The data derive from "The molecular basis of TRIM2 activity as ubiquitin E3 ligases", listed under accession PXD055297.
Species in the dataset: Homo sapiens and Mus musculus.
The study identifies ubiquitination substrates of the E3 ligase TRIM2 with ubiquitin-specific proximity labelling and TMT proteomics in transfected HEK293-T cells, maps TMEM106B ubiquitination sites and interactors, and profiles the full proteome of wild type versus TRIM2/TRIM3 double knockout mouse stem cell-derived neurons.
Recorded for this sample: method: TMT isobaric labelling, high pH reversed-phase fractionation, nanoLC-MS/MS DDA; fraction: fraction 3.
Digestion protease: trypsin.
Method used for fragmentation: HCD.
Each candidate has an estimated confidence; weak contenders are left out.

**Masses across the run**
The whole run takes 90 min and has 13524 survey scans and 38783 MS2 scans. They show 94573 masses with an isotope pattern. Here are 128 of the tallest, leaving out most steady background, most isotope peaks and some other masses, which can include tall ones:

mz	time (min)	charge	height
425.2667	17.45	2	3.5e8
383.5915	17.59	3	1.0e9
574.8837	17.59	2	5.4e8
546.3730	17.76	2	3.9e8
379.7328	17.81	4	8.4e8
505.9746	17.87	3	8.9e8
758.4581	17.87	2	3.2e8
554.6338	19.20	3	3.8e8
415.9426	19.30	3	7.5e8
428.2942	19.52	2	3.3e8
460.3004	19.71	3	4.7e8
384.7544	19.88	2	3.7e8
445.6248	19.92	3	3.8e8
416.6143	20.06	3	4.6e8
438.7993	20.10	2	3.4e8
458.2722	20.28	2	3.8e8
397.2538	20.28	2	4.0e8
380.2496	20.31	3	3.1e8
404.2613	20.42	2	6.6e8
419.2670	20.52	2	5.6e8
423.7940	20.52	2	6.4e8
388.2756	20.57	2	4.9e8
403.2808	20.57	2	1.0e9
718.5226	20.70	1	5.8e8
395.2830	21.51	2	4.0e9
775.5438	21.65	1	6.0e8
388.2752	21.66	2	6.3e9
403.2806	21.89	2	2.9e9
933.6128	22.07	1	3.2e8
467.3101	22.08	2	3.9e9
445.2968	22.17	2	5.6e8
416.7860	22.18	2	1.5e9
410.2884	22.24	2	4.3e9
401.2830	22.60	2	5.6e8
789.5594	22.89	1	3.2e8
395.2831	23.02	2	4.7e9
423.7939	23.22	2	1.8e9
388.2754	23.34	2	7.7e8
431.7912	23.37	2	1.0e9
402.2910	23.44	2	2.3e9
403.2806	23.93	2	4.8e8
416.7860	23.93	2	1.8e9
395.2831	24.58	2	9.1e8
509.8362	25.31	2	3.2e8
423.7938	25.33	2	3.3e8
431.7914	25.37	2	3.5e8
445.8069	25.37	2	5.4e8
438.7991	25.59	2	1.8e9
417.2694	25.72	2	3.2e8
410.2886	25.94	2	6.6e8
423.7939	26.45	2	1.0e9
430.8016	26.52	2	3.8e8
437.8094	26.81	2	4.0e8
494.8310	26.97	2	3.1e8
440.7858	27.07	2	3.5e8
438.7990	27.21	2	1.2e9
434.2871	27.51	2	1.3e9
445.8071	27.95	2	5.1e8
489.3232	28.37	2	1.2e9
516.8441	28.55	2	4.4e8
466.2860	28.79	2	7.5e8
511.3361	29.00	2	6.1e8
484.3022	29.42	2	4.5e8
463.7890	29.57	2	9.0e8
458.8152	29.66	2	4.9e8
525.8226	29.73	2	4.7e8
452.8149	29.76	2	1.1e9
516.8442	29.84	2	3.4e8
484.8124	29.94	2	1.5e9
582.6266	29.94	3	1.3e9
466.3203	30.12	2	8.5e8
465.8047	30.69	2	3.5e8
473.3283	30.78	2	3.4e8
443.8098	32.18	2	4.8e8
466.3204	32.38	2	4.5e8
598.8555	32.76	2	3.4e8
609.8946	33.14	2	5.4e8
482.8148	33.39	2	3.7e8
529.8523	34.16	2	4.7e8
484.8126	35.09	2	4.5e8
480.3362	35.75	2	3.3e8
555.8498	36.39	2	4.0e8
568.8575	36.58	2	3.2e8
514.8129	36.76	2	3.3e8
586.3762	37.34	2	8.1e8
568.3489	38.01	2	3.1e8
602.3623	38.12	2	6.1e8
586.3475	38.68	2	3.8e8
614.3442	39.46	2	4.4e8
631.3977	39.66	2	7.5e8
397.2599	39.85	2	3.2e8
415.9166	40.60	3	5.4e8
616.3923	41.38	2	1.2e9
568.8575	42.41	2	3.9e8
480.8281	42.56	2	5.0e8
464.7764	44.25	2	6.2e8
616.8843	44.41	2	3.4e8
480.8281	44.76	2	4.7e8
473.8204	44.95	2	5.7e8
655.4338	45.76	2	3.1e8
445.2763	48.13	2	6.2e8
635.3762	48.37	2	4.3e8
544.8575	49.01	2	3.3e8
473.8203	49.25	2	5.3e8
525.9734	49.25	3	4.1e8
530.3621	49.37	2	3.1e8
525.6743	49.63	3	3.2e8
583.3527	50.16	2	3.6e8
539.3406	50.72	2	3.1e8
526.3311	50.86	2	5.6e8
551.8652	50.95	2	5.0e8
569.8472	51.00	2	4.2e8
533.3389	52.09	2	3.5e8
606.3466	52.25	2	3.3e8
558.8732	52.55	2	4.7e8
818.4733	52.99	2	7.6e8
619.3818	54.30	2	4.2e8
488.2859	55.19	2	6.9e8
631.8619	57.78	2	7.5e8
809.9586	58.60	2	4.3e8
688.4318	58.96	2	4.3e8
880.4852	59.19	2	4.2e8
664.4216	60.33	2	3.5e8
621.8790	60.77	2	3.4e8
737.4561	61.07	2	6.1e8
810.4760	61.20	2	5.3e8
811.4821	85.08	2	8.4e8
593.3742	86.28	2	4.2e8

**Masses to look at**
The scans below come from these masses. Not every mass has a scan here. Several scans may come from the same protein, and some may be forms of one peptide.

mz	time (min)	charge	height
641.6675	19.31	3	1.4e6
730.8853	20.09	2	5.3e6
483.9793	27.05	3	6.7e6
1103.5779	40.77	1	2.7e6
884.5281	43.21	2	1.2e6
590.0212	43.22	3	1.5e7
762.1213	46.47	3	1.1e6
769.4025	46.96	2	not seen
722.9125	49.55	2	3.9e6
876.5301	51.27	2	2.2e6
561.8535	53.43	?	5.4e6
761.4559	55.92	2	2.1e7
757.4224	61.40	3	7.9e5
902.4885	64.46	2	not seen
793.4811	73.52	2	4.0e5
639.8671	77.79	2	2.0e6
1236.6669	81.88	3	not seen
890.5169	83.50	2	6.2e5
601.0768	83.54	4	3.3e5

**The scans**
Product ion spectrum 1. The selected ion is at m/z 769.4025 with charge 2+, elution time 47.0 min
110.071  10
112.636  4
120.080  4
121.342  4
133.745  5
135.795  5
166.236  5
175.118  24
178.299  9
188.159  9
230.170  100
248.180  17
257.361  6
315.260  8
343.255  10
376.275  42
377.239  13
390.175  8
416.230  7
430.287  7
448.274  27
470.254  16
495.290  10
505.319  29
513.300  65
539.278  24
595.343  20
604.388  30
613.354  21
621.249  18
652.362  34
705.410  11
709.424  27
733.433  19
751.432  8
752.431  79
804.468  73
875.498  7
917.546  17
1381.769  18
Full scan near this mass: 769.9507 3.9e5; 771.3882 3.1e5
Fragment matches: none
ID: unknown

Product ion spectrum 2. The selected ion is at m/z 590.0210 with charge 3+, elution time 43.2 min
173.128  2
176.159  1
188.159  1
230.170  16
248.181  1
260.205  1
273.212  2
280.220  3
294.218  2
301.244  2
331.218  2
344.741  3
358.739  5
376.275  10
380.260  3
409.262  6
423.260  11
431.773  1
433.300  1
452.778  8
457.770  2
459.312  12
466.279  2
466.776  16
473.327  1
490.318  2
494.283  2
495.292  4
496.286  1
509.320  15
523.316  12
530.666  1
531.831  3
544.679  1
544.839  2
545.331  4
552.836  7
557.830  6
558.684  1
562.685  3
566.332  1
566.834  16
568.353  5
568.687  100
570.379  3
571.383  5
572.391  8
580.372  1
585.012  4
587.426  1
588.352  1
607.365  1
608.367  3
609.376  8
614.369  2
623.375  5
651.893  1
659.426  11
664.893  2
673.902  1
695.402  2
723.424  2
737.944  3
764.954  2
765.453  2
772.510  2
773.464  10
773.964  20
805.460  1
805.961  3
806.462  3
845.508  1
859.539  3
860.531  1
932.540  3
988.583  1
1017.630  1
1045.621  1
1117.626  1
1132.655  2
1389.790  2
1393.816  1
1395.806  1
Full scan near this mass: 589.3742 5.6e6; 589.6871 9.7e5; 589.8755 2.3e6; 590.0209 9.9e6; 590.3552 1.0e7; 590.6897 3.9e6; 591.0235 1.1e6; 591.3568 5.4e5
Fragment matches:
376.275 y1 +K[+229.1629]
523.316 y2 +M[+15.9949]
723.424 y4 +SL
587.426 b1 +[+229.1629]-K[+229.1629]
294.218 b1++
358.739 b2++ +E
845.508 b3 +E
423.260 b3++
932.540 b4 +S
466.776 b4++
1045.621 b5 +I
1132.655 b6 +S
566.834 b6++
623.375 b7++ +L
459.312 y2-CH4SO
659.426 y4-CH4SO
772.510 y5-CH4SO
859.539 y6-CH4SO
988.583 y7-CH4SO
1117.626 y8-CH4SO
457.770 b4-H2O++
557.830 b6-H2O++
614.369 b7-H2O++
1017.630 a5
568.687 prec-CH4SO+++
230.170 tag ion
ID: [+229.1629]-K[+229.1629]EESISLM[+15.9949]K[+229.1629]
Est. probability: 0.99

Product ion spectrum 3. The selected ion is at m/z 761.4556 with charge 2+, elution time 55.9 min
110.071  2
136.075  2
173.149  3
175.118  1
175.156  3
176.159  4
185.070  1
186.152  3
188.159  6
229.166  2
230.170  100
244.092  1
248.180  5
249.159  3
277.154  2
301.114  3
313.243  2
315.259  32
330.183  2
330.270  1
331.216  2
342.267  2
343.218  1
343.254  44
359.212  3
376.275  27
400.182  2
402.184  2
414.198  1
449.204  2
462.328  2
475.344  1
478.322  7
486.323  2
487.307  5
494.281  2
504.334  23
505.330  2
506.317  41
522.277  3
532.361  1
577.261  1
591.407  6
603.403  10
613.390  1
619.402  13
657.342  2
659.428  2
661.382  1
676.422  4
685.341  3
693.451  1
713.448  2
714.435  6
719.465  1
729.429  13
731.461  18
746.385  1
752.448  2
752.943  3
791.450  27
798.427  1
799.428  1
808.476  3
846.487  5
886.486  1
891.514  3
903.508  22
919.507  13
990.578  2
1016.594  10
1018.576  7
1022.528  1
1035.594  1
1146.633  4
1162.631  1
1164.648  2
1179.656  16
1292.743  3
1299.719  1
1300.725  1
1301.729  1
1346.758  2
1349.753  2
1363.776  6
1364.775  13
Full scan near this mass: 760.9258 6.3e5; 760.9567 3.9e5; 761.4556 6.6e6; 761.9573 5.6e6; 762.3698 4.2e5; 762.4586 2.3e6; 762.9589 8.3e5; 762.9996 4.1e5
Fragment matches:
376.275 y1 +K[+229.1629]
504.334 y2 +Q
603.403 y3 +V
731.461 y4 +Q
846.487 y5 +D
903.508 y6 +G
1016.594 y7 +I
1179.656 y8 +Y
343.254 b1 +[+229.1629]-I
506.317 b2 +Y
619.402 b3 +I
676.422 b4 +G
791.450 b5 +D
919.507 b6 +Q
1018.576 b7 +V
1146.633 b8 +Q
486.323 y2-H2O
487.307 y2-NH3
713.448 y4-H2O
714.435 y4-NH3
886.486 y6-NH3
1162.631 y8-NH3
315.259 a1
478.322 a2
591.407 a3
891.514 a6
990.578 a7
752.448 prec-H2O++
752.943 prec-NH3++
244.092 internal DQ
249.159 internal YI-CO
277.154 internal YI
301.114 internal GDQ
400.182 internal GDQV
414.198 internal IGDQ
449.204 internal YIGD
136.075 immonium Y
230.170 tag ion
ID: [+229.1629]-IYIGDQVQK[+229.1629]
Est. probability: 0.99

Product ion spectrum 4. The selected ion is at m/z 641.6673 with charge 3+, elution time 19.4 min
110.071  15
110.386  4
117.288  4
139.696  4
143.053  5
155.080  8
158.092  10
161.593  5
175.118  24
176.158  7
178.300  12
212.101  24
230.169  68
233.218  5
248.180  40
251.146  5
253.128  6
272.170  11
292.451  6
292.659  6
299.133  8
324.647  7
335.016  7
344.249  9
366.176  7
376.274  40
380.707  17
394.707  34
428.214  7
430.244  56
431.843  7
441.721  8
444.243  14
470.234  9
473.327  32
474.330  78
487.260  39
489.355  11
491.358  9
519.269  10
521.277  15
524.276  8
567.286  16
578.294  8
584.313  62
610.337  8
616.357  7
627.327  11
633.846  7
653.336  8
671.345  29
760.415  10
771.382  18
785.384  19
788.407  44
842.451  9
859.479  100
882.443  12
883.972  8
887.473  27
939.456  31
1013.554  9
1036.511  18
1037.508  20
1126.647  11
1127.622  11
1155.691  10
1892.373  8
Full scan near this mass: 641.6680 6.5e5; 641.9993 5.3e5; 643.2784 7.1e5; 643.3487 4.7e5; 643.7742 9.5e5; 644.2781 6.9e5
Fragment matches:
175.118 y1 +R
487.260 y4 +PTN
584.313 y5 +P
292.659 y5++
671.345 y6 +S
785.384 y7 +N
882.443 y8 +P
441.721 y8++
939.456 y9 +G
470.234 y9++
1036.511 y10 +P
788.407 b5
394.707 b5++
887.473 b6 +V
444.243 b6++
521.277 b8++ +PG
158.092 y1-NH3
567.286 y5-NH3
653.336 y6-H2O
627.327 b3-NH3
771.382 b5-NH3
616.357 a3
760.415 a5
859.479 a6
299.133 internal PNS
366.176 internal PGPN
230.169 tag ion
1037.508 y10 iso1
ID: [+229.1629]-REESGVPGPNSPPTNR
Est. probability: 0.99

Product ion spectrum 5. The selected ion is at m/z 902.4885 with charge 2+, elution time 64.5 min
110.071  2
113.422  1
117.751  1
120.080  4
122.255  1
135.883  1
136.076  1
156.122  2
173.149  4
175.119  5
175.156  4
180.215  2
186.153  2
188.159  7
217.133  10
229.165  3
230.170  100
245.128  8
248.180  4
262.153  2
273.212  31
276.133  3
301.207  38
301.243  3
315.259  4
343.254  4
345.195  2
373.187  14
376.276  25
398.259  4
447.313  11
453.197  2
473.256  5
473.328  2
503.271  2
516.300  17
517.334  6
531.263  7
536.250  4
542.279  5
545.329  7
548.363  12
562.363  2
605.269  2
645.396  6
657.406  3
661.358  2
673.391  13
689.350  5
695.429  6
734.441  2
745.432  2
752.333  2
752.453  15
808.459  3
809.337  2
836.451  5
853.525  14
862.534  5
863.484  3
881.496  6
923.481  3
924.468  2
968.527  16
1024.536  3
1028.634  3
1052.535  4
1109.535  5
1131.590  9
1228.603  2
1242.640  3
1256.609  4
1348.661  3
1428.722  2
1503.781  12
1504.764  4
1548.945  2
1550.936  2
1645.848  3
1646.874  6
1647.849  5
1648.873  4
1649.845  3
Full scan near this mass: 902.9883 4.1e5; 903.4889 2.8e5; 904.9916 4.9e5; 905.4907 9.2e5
Fragment matches:
376.276 y1 +K[+229.1629]
447.313 y2 +A
548.363 y3 +T
695.429 y4 +F
752.453 y5 +G
881.496 y6 +E
968.527 y7 +S
1131.590 y8 +Y
1503.781 y11 +PFQ
301.207 b1 +[+229.1629]-A
398.259 b2 +P
545.329 b3 +F
673.391 b4 +Q
836.451 b5 +Y
923.481 b6 +S
1052.535 b7 +E
1109.535 b8 +G
1256.609 b9 +F
1428.722 b11 +TA
734.441 y5-H2O
863.484 y6-H2O
273.212 a1
517.334 a3
645.396 a4
808.459 a5
1024.536 a7
217.133 internal PF-CO
245.128 internal PF
276.133 internal FQ
373.187 internal PFQ
536.250 internal PFQY
120.080 immonium F
136.076 immonium Y
230.170 tag ion
ID: [+229.1629]-APFQYSEGFTAK[+229.1629]
Est. probability: 0.99

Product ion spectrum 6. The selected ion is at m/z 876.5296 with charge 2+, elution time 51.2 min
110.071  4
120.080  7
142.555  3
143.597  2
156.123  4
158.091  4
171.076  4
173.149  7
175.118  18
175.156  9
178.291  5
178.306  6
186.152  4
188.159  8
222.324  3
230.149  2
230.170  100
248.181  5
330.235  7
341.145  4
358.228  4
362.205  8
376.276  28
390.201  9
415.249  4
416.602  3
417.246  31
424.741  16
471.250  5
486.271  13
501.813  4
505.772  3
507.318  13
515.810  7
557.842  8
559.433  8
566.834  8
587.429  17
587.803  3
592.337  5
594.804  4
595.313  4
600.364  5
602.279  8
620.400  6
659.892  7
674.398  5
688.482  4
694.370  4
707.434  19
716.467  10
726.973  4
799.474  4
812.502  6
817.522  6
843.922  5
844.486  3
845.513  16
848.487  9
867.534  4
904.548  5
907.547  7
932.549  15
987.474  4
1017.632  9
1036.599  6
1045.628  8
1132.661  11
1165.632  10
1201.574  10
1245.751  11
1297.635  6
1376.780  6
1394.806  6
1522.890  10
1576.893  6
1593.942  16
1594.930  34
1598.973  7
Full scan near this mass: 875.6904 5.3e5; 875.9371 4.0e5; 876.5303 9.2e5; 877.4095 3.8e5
Relative to scan 2, this peptide measures about 16.00 Da lighter. Recurring here: scan 2's b1, b3, b4, b5, b6, b6++ and y1. Shifted by that mass: scan 2's y2 to 507.318, y4 to 707.434.
Fragment matches:
376.276 y1 +K[+229.1629]
507.318 y2 +M
620.400 y3 +L
707.434 y4 +S
907.547 y6 +SI
1036.599 y7 +E
1165.632 y8 +E
587.429 b1 +[+229.1629]-K[+229.1629]
716.467 b2 +E
845.513 b3 +E
932.549 b4 +S
1045.628 b5 +I
1132.661 b6 +S
566.834 b6++
1245.751 b7 +L
1376.780 b8 +M
559.433 a1
688.482 a2
817.522 a3
904.548 a4
1017.632 a5
867.534 prec-H2O++
230.170 tag ion
ID: [+229.1629]-K[+229.1629]EESISLMK[+229.1629]
Est. probability: 0.99

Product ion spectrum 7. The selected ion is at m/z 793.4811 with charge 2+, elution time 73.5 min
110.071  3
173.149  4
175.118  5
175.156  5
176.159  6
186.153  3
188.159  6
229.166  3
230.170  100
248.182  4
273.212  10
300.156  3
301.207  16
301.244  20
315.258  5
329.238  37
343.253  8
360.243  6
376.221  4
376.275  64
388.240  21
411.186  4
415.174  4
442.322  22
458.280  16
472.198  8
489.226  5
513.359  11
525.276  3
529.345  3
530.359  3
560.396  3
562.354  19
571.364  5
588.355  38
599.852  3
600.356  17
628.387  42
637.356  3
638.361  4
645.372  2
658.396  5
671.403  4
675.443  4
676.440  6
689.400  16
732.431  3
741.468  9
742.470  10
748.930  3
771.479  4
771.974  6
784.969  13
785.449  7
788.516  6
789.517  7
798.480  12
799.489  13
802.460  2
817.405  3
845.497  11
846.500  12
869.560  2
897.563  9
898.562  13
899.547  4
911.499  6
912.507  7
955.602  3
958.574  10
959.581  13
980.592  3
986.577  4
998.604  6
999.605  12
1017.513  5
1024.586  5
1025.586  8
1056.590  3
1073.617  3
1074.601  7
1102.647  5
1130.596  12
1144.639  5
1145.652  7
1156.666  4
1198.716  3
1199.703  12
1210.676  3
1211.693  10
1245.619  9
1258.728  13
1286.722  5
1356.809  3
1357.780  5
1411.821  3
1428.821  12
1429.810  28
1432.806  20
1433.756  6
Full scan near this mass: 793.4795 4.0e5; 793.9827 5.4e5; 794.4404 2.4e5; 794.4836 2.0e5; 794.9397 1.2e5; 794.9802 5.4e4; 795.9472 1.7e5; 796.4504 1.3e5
Fragment matches:
376.275 y1 +K[+229.1629]
588.355 y3 +PD
689.400 y4 +T
845.497 y6 +GV
958.574 y7 +L
1073.617 y8 +D
1144.639 y9 +A
329.238 b1 +[+229.1629]-V
442.322 b2 +L
513.359 b3 +A
628.387 b4 +D
741.468 b5 +L
798.480 b6 +G
897.563 b7 +V
998.604 b8 +T
1210.676 b10 +PD
671.403 y4-H2O
1056.590 y8-NH3
980.592 b8-H2O
301.244 a1
869.560 a7
784.969 prec-NH3++
300.156 internal LAD
230.170 tag ion
846.500 y6 iso1
ID: [+229.1629]-VLADLGVTPDK[+229.1629]
Est. probability: 0.99

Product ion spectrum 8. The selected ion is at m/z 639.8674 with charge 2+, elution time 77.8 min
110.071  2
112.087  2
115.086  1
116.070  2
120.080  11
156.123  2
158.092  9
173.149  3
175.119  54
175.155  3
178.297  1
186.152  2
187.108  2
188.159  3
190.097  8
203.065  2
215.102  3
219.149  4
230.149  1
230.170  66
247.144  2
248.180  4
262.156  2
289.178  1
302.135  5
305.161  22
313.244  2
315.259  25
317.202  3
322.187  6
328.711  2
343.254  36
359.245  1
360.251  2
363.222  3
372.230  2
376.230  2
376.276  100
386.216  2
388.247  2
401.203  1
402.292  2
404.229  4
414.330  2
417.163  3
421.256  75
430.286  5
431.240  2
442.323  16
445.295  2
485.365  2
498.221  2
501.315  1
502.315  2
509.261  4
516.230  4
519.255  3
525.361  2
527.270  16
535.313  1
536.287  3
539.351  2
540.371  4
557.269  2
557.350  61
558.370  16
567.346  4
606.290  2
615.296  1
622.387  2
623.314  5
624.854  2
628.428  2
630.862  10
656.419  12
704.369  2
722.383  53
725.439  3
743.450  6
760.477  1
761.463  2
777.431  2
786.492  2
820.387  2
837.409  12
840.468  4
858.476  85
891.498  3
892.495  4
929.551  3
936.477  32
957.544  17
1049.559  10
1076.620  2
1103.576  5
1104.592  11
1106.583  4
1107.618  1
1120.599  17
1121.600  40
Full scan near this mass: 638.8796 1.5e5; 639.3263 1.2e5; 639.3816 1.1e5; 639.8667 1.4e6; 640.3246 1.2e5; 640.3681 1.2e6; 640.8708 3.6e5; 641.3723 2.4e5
Fragment matches:
175.119 y1 +R
322.187 y2 +F
421.256 y3 +V
536.287 y4 +D
623.314 y5 +S
722.383 y6 +V
837.409 y7 +D
936.477 y8 +V
343.254 b1 +[+229.1629]-I
442.323 b2 +V
557.350 b3 +D
656.419 b4 +V
743.450 b5 +S
858.476 b6 +D
957.544 b7 +V
158.092 y1-NH3
305.161 y2-NH3
404.229 y3-NH3
519.255 y4-NH3
606.290 y5-NH3
704.369 y6-H2O
820.387 y7-NH3
725.439 b5-H2O
840.468 b6-H2O
315.259 a1
414.330 a2
929.551 a7
630.862 prec-H2O++
187.108 internal VS
203.065 internal SD
215.102 internal VD
219.149 internal VF-CO
247.144 internal VF
302.135 internal DVS
401.203 internal VDVS
417.163 internal DVSD
112.087 immonium R-NH3
120.080 immonium F
230.170 tag ion
ID: [+229.1629]-IVDVSDVFR
Est. probability: 0.99

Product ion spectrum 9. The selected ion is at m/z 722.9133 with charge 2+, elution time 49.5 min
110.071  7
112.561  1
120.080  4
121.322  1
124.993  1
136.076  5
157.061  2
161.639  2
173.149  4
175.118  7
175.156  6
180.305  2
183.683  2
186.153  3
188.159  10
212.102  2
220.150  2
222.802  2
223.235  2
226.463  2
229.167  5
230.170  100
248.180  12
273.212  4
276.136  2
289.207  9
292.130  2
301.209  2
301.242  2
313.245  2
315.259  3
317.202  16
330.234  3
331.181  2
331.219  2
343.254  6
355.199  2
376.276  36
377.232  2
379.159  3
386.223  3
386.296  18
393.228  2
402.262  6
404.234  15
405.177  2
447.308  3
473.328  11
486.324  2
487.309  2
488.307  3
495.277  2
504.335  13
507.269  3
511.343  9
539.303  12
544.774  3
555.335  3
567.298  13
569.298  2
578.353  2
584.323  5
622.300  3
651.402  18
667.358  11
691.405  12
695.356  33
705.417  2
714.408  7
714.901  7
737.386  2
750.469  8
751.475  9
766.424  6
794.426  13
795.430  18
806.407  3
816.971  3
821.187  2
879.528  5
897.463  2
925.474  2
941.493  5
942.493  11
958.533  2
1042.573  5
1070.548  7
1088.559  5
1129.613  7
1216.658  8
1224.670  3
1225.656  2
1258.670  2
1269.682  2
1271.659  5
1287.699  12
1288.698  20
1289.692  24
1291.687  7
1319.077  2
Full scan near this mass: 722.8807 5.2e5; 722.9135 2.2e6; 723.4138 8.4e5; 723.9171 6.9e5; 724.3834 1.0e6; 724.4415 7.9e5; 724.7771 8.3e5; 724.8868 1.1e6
Fragment matches:
376.276 y1 +K[+229.1629]
504.335 y2 +Q
651.402 y3 +F
750.469 y4 +V
317.202 b1 +[+229.1629]-S
404.234 b2 +S
567.298 b3 +Y
695.356 b4 +Q
794.426 b5 +V
941.493 b6 +F
486.324 y2-H2O
487.309 y2-NH3
386.223 b2-H2O
289.207 a1
539.303 a3
667.358 a4
766.424 a5
379.159 internal SYQ
120.080 immonium F
136.076 immonium Y
230.170 tag ion
ID: [+229.1629]-SSYQVFQK[+229.1629]
Est. probability: 0.99

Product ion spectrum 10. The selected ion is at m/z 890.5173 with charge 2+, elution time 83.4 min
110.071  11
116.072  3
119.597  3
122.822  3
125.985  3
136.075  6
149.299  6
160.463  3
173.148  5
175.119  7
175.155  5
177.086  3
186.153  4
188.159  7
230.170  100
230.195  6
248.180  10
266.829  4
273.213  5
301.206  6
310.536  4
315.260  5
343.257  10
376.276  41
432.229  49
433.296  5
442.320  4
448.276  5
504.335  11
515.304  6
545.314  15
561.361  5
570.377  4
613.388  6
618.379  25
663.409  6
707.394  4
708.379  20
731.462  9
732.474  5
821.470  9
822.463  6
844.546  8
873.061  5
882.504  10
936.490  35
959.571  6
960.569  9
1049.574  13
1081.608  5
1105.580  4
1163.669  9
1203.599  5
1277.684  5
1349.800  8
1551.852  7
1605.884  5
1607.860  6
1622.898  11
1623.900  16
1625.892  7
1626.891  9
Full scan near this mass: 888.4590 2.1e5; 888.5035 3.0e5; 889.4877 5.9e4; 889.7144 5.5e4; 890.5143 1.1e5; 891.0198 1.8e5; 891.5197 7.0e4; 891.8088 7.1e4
Fragment matches:
376.276 y1 +K[+229.1629]
504.335 y2 +Q
618.379 y3 +N
731.462 y4 +I
844.546 y5 +L
959.571 y6 +D
432.229 b2 +[+229.1629]-SD
545.314 b3 +L
708.379 b4 +Y
821.470 b5 +L
936.490 b6 +D
1049.574 b7 +L
136.075 immonium Y
230.170 tag ion
ID: [+229.1629]-SDLYLDLINQK[+229.1629]
Est. probability: 0.99

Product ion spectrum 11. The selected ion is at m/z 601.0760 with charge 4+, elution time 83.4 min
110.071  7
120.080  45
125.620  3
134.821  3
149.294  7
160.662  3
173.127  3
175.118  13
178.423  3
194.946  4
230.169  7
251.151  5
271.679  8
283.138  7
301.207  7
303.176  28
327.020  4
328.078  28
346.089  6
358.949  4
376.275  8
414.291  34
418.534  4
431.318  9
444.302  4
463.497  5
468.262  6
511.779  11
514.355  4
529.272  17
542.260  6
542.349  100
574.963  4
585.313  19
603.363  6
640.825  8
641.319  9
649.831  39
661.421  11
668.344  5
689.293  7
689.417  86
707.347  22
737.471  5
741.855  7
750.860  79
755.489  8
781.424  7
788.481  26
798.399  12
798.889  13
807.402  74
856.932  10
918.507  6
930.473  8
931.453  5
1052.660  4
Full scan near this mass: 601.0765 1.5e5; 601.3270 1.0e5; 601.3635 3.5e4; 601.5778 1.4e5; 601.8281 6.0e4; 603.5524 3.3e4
Fragment matches:
175.118 y1 +R
303.176 y2 +Q
529.272 y4 +PE
468.262 y7++ +HLR
511.779 y8++ +S
585.313 y9++ +F
649.831 y10++ +E
707.347 y11++ +D
750.860 y12++ +S
807.402 y13++ +L
856.932 y14++ +V
930.473 y15++ +F
301.207 b1 +[+229.1629]-A
414.291 b2 +I
542.349 b3 +Q
689.417 b4 +F
788.481 b5 +V
668.344 y5-NH3
781.424 y6-NH3
640.825 y10-H2O++
641.319 y10-NH3++
741.855 y12-H2O++
798.399 y13-H2O++
798.889 y13-NH3++
514.355 a3
661.421 a4
251.151 internal HL
110.071 immonium H
120.080 immonium F
230.169 tag ion
ID: [+229.1629]-AIQFVLSDEFSHLRPEQR
Est. probability: 0.99

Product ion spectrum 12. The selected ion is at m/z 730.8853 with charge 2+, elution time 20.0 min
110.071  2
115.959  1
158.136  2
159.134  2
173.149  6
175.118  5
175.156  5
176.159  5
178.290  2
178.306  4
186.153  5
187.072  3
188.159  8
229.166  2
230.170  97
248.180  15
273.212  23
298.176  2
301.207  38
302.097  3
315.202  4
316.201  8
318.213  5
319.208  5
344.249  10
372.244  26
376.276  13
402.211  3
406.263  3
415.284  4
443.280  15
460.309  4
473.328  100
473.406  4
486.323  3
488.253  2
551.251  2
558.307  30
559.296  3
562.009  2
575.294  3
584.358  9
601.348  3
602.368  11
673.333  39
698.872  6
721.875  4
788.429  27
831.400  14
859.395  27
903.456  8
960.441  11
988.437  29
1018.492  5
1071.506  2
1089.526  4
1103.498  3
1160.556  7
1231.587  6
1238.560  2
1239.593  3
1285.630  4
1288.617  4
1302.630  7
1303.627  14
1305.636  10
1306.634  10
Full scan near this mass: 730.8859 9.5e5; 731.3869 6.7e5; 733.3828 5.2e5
Fragment matches:
376.276 y1 +K[+229.1629]
473.328 y2 +P
602.368 y3 +E
788.429 y5 +GE
903.456 y6 +D
1018.492 y7 +D
1089.526 y8 +A
1160.556 y9 +A
301.207 b1 +[+229.1629]-A
372.244 b2 +A
443.280 b3 +A
558.307 b4 +D
673.333 b5 +D
859.395 b7 +GE
988.437 b8 +E
584.358 y3-H2O
1071.506 y8-H2O
273.212 a1
344.249 a2
415.284 a3
831.400 a7
960.441 a8
721.875 prec-H2O++
187.072 internal AD
302.097 internal ADD
230.170 tag ion
ID: [+229.1629]-AAADDGEEPK[+229.1629]
Est. probability: 0.99

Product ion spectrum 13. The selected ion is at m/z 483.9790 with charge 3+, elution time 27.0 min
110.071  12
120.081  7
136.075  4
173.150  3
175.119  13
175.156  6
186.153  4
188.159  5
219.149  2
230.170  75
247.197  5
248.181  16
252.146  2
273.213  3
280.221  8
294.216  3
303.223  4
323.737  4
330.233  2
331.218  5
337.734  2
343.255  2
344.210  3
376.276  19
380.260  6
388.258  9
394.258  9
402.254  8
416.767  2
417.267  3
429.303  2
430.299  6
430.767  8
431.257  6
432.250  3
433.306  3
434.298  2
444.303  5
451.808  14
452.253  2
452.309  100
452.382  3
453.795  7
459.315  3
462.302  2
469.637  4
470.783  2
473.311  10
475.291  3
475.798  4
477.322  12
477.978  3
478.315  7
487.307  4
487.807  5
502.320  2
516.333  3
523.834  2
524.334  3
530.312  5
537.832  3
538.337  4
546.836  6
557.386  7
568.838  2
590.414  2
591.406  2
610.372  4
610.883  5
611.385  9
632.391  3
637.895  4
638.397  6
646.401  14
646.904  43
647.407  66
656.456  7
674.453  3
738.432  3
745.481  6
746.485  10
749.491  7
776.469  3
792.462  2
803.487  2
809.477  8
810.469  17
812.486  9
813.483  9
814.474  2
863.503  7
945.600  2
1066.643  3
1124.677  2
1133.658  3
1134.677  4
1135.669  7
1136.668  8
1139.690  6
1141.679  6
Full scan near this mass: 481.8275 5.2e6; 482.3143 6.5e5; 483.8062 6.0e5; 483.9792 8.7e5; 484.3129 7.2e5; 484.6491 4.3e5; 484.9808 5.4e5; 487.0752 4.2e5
Fragment matches:
376.276 y1 +K[+229.1629]
477.322 y2 +T
590.414 y3 +I
776.469 y5 +EG
863.503 y6 +S
432.250 y6++
294.216 b1++ +[+229.1629]-K[+229.1629]
674.453 b2 +S
337.734 b2++
402.254 b3++ +E
430.767 b4++ +G
487.307 b5++ +I
537.832 b6++ +T
459.315 y2-H2O
656.456 b2-H2O
477.978 prec-H2O+++
230.170 tag ion
ID: [+229.1629]-K[+229.1629]SEGITK[+229.1629]
Est. probability: 0.60
Not ruled out: [+229.1629]-K[+229.1629]SEGLTK[+229.1629], probability 0.30

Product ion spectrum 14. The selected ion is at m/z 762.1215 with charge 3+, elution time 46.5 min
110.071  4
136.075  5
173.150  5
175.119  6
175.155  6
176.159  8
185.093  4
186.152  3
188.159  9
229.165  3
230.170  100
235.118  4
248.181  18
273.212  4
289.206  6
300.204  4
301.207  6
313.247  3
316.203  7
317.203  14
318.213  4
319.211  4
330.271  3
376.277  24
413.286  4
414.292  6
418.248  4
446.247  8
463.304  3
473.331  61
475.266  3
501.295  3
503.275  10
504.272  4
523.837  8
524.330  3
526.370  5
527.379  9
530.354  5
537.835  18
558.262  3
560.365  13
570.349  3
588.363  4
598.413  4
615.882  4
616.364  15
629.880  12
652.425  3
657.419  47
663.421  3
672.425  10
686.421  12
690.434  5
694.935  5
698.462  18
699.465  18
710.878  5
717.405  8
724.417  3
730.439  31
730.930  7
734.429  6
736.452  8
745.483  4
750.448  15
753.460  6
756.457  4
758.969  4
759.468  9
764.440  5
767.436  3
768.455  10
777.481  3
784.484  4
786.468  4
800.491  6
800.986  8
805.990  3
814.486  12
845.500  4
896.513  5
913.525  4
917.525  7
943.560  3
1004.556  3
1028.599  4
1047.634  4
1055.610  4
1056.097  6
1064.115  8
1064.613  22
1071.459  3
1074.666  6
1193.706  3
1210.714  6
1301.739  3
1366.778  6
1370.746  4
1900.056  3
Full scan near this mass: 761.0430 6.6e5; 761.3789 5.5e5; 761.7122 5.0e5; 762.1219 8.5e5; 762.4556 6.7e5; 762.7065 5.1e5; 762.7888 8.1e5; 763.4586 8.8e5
Fragment matches:
376.277 y1 +K[+229.1629]
473.331 y2 +P
560.365 y3 +S
657.419 y4 +P
913.525 y6 +QQ
1210.714 y9 +PSL
784.484 y10++ +K[+229.1629]
317.203 b1 +[+229.1629]-S
446.247 b2 +E
503.275 b3 +G
616.364 b4 +I
717.405 b5 +T
1074.666 b6 +K[+229.1629]
537.835 b6++
629.880 b8++ +PS
686.421 b9++ +L
750.448 b10++ +Q
814.486 b11++ +Q
768.455 y5-NH3
896.513 y6-NH3
289.206 a1
418.248 a2
475.266 a3
588.363 a4
756.457 prec-NH3+++
230.170 tag ion
ID: [+229.1629]-SEGITK[+229.1629]PSLQQPSPK[+229.1629]
Est. probability: 0.99

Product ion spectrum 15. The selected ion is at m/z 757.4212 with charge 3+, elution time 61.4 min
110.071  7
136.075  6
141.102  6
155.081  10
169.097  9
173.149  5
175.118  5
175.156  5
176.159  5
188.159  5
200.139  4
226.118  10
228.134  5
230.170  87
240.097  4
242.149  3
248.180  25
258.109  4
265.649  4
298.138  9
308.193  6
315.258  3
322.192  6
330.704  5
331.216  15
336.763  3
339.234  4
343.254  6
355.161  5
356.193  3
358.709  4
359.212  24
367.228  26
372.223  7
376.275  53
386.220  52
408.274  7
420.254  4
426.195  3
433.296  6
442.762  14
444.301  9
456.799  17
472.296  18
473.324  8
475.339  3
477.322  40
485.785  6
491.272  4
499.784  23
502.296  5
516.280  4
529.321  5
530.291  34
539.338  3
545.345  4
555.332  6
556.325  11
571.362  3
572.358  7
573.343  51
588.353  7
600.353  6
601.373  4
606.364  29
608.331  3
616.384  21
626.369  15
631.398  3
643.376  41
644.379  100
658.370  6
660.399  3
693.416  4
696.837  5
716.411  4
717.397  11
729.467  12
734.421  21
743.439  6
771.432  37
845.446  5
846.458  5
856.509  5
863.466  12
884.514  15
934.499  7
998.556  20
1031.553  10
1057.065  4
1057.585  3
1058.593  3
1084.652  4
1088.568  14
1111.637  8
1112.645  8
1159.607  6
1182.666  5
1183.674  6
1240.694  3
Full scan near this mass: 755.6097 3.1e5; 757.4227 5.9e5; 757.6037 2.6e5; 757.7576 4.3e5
Fragment matches:
376.275 y1 +K[+229.1629]
477.322 y2 +T
606.364 y3 +E
734.421 y4 +Q
863.466 y5 +E
934.499 y6 +A
1031.553 y7 +P
516.280 y7++
1088.568 y8 +G
1159.607 y9 +A
367.228 b1 +[+229.1629]-H
530.291 b2 +Y
265.649 b2++
643.376 b3 +L
322.192 b3++
771.432 b4 +Q
386.220 b4++
884.514 b5 +L
442.762 b5++
998.556 b6 +N
499.784 b6++
1111.637 b7 +L
556.325 b7++
1182.666 b8 +A
588.353 y3-H2O
716.411 y4-H2O
717.397 y4-NH3
358.709 y4-H2O++
845.446 y5-H2O
491.272 b6-NH3++
339.234 a1
502.296 a2
743.439 a4
141.102 internal PA-CO
155.081 internal GP
169.097 internal PA
200.139 internal LN-CO
226.118 internal AGP
228.134 internal LN
240.097 internal EQ-H2O
242.149 internal LQ
258.109 internal EQ
298.138 internal PAE
355.161 internal GPAE
356.193 internal QLN
426.195 internal PAEQ
110.071 immonium H
136.075 immonium Y
230.170 tag ion
1112.645 b7 iso1
1183.674 b8 iso1
ID: [+229.1629]-HYLQLNLAGPAEQETK[+229.1629]
Est. probability: 0.99

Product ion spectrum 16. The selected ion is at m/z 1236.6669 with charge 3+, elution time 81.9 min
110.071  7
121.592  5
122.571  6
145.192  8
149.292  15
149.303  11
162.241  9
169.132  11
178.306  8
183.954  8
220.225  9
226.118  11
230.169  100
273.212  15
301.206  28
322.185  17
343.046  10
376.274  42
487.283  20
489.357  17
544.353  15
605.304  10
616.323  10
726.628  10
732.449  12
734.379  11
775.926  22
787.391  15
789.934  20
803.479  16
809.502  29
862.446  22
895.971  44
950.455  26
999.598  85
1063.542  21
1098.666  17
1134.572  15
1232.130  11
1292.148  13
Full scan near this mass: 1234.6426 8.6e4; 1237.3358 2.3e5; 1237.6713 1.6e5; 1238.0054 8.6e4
Fragment matches:
376.274 y1 +K[+229.1629]
489.357 y2 +L
803.479 y5 +ANE
999.598 y7 +PV
1098.666 y8 +V
301.206 b1 +[+229.1629]-A
487.283 b2 +W
616.323 b3 +E
787.391 b5 +GN
950.455 b6 +Y
1063.542 b7 +L
1134.572 b8 +A
789.934 b10++ +SK[+229.1629]
895.971 b12++ +PD
1232.130 b19++
273.212 a1
226.118 internal PQ
230.169 tag ion
ID: [+229.1629]-AWEGNYLASK[+229.1629]PDTPQTSGTFVPVANELK[+229.1629]
Est. probability: 0.99

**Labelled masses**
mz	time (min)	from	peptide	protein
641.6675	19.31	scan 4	[+229.1629]-REESGVPGPNSPPTNR	Slc29a1
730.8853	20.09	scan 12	[+229.1629]-AAADDGEEPK[+229.1629]	Apex1
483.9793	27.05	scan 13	[+229.1629]-K[+229.1629]SEGITK[+229.1629] (I or L uncertain)	Pclo (or a close relative)
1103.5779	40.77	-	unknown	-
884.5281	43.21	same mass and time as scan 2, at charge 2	[+229.1629]-K[+229.1629]EESISLM[+15.9949]K[+229.1629]	Smc3
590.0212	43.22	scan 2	[+229.1629]-K[+229.1629]EESISLM[+15.9949]K[+229.1629]	Smc3
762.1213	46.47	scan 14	[+229.1629]-SEGITK[+229.1629]PSLQQPSPK[+229.1629]	Pclo
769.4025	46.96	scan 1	unknown	-
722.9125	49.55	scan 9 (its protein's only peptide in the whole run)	[+229.1629]-SSYQVFQK[+229.1629]	Med27 (rests on one peptide)
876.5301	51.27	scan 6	[+229.1629]-K[+229.1629]EESISLMK[+229.1629]	Smc3
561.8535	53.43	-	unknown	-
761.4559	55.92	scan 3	[+229.1629]-IYIGDQVQK[+229.1629]	Xpo7
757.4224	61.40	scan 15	[+229.1629]-HYLQLNLAGPAEQETK[+229.1629]	Slc29a1
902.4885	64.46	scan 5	[+229.1629]-APFQYSEGFTAK[+229.1629]	Pclo
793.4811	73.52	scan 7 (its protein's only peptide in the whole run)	[+229.1629]-VLADLGVTPDK[+229.1629]	Prkce (rests on one peptide)
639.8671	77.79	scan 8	[+229.1629]-IVDVSDVFR	Dars2
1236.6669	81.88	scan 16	[+229.1629]-AWEGNYLASK[+229.1629]PDTPQTSGTFVPVANELK[+229.1629]	Myo1d
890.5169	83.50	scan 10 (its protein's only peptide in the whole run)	[+229.1629]-SDLYLDLINQK[+229.1629]	Rgs3 (rests on one peptide)
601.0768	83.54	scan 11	[+229.1629]-AIQFVLSDEFSHLRPEQR	Smc3

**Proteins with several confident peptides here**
- Scans 2, 6 and 11: 2 peptides of Structural maintenance of chromosomes protein 3 (Smc3, Q9CW03). These scans cover residues 44-61 and 172-180 of its 1217 residues.
- Scans 4 and 15: 2 peptides of Equilibrative nucleoside transporter 1 (Slc29a1, Q9JIM1). These scans cover residues 234-249 and 263-278 of its 460 residues.
- Scans 5, 13 and 14: 3 peptides of Protein piccolo (Pclo, Q9QYX7). These scans cover residues 199-214 and 3625-3636 of its 5068 residues. 1 of the peptides could also come from a close relative.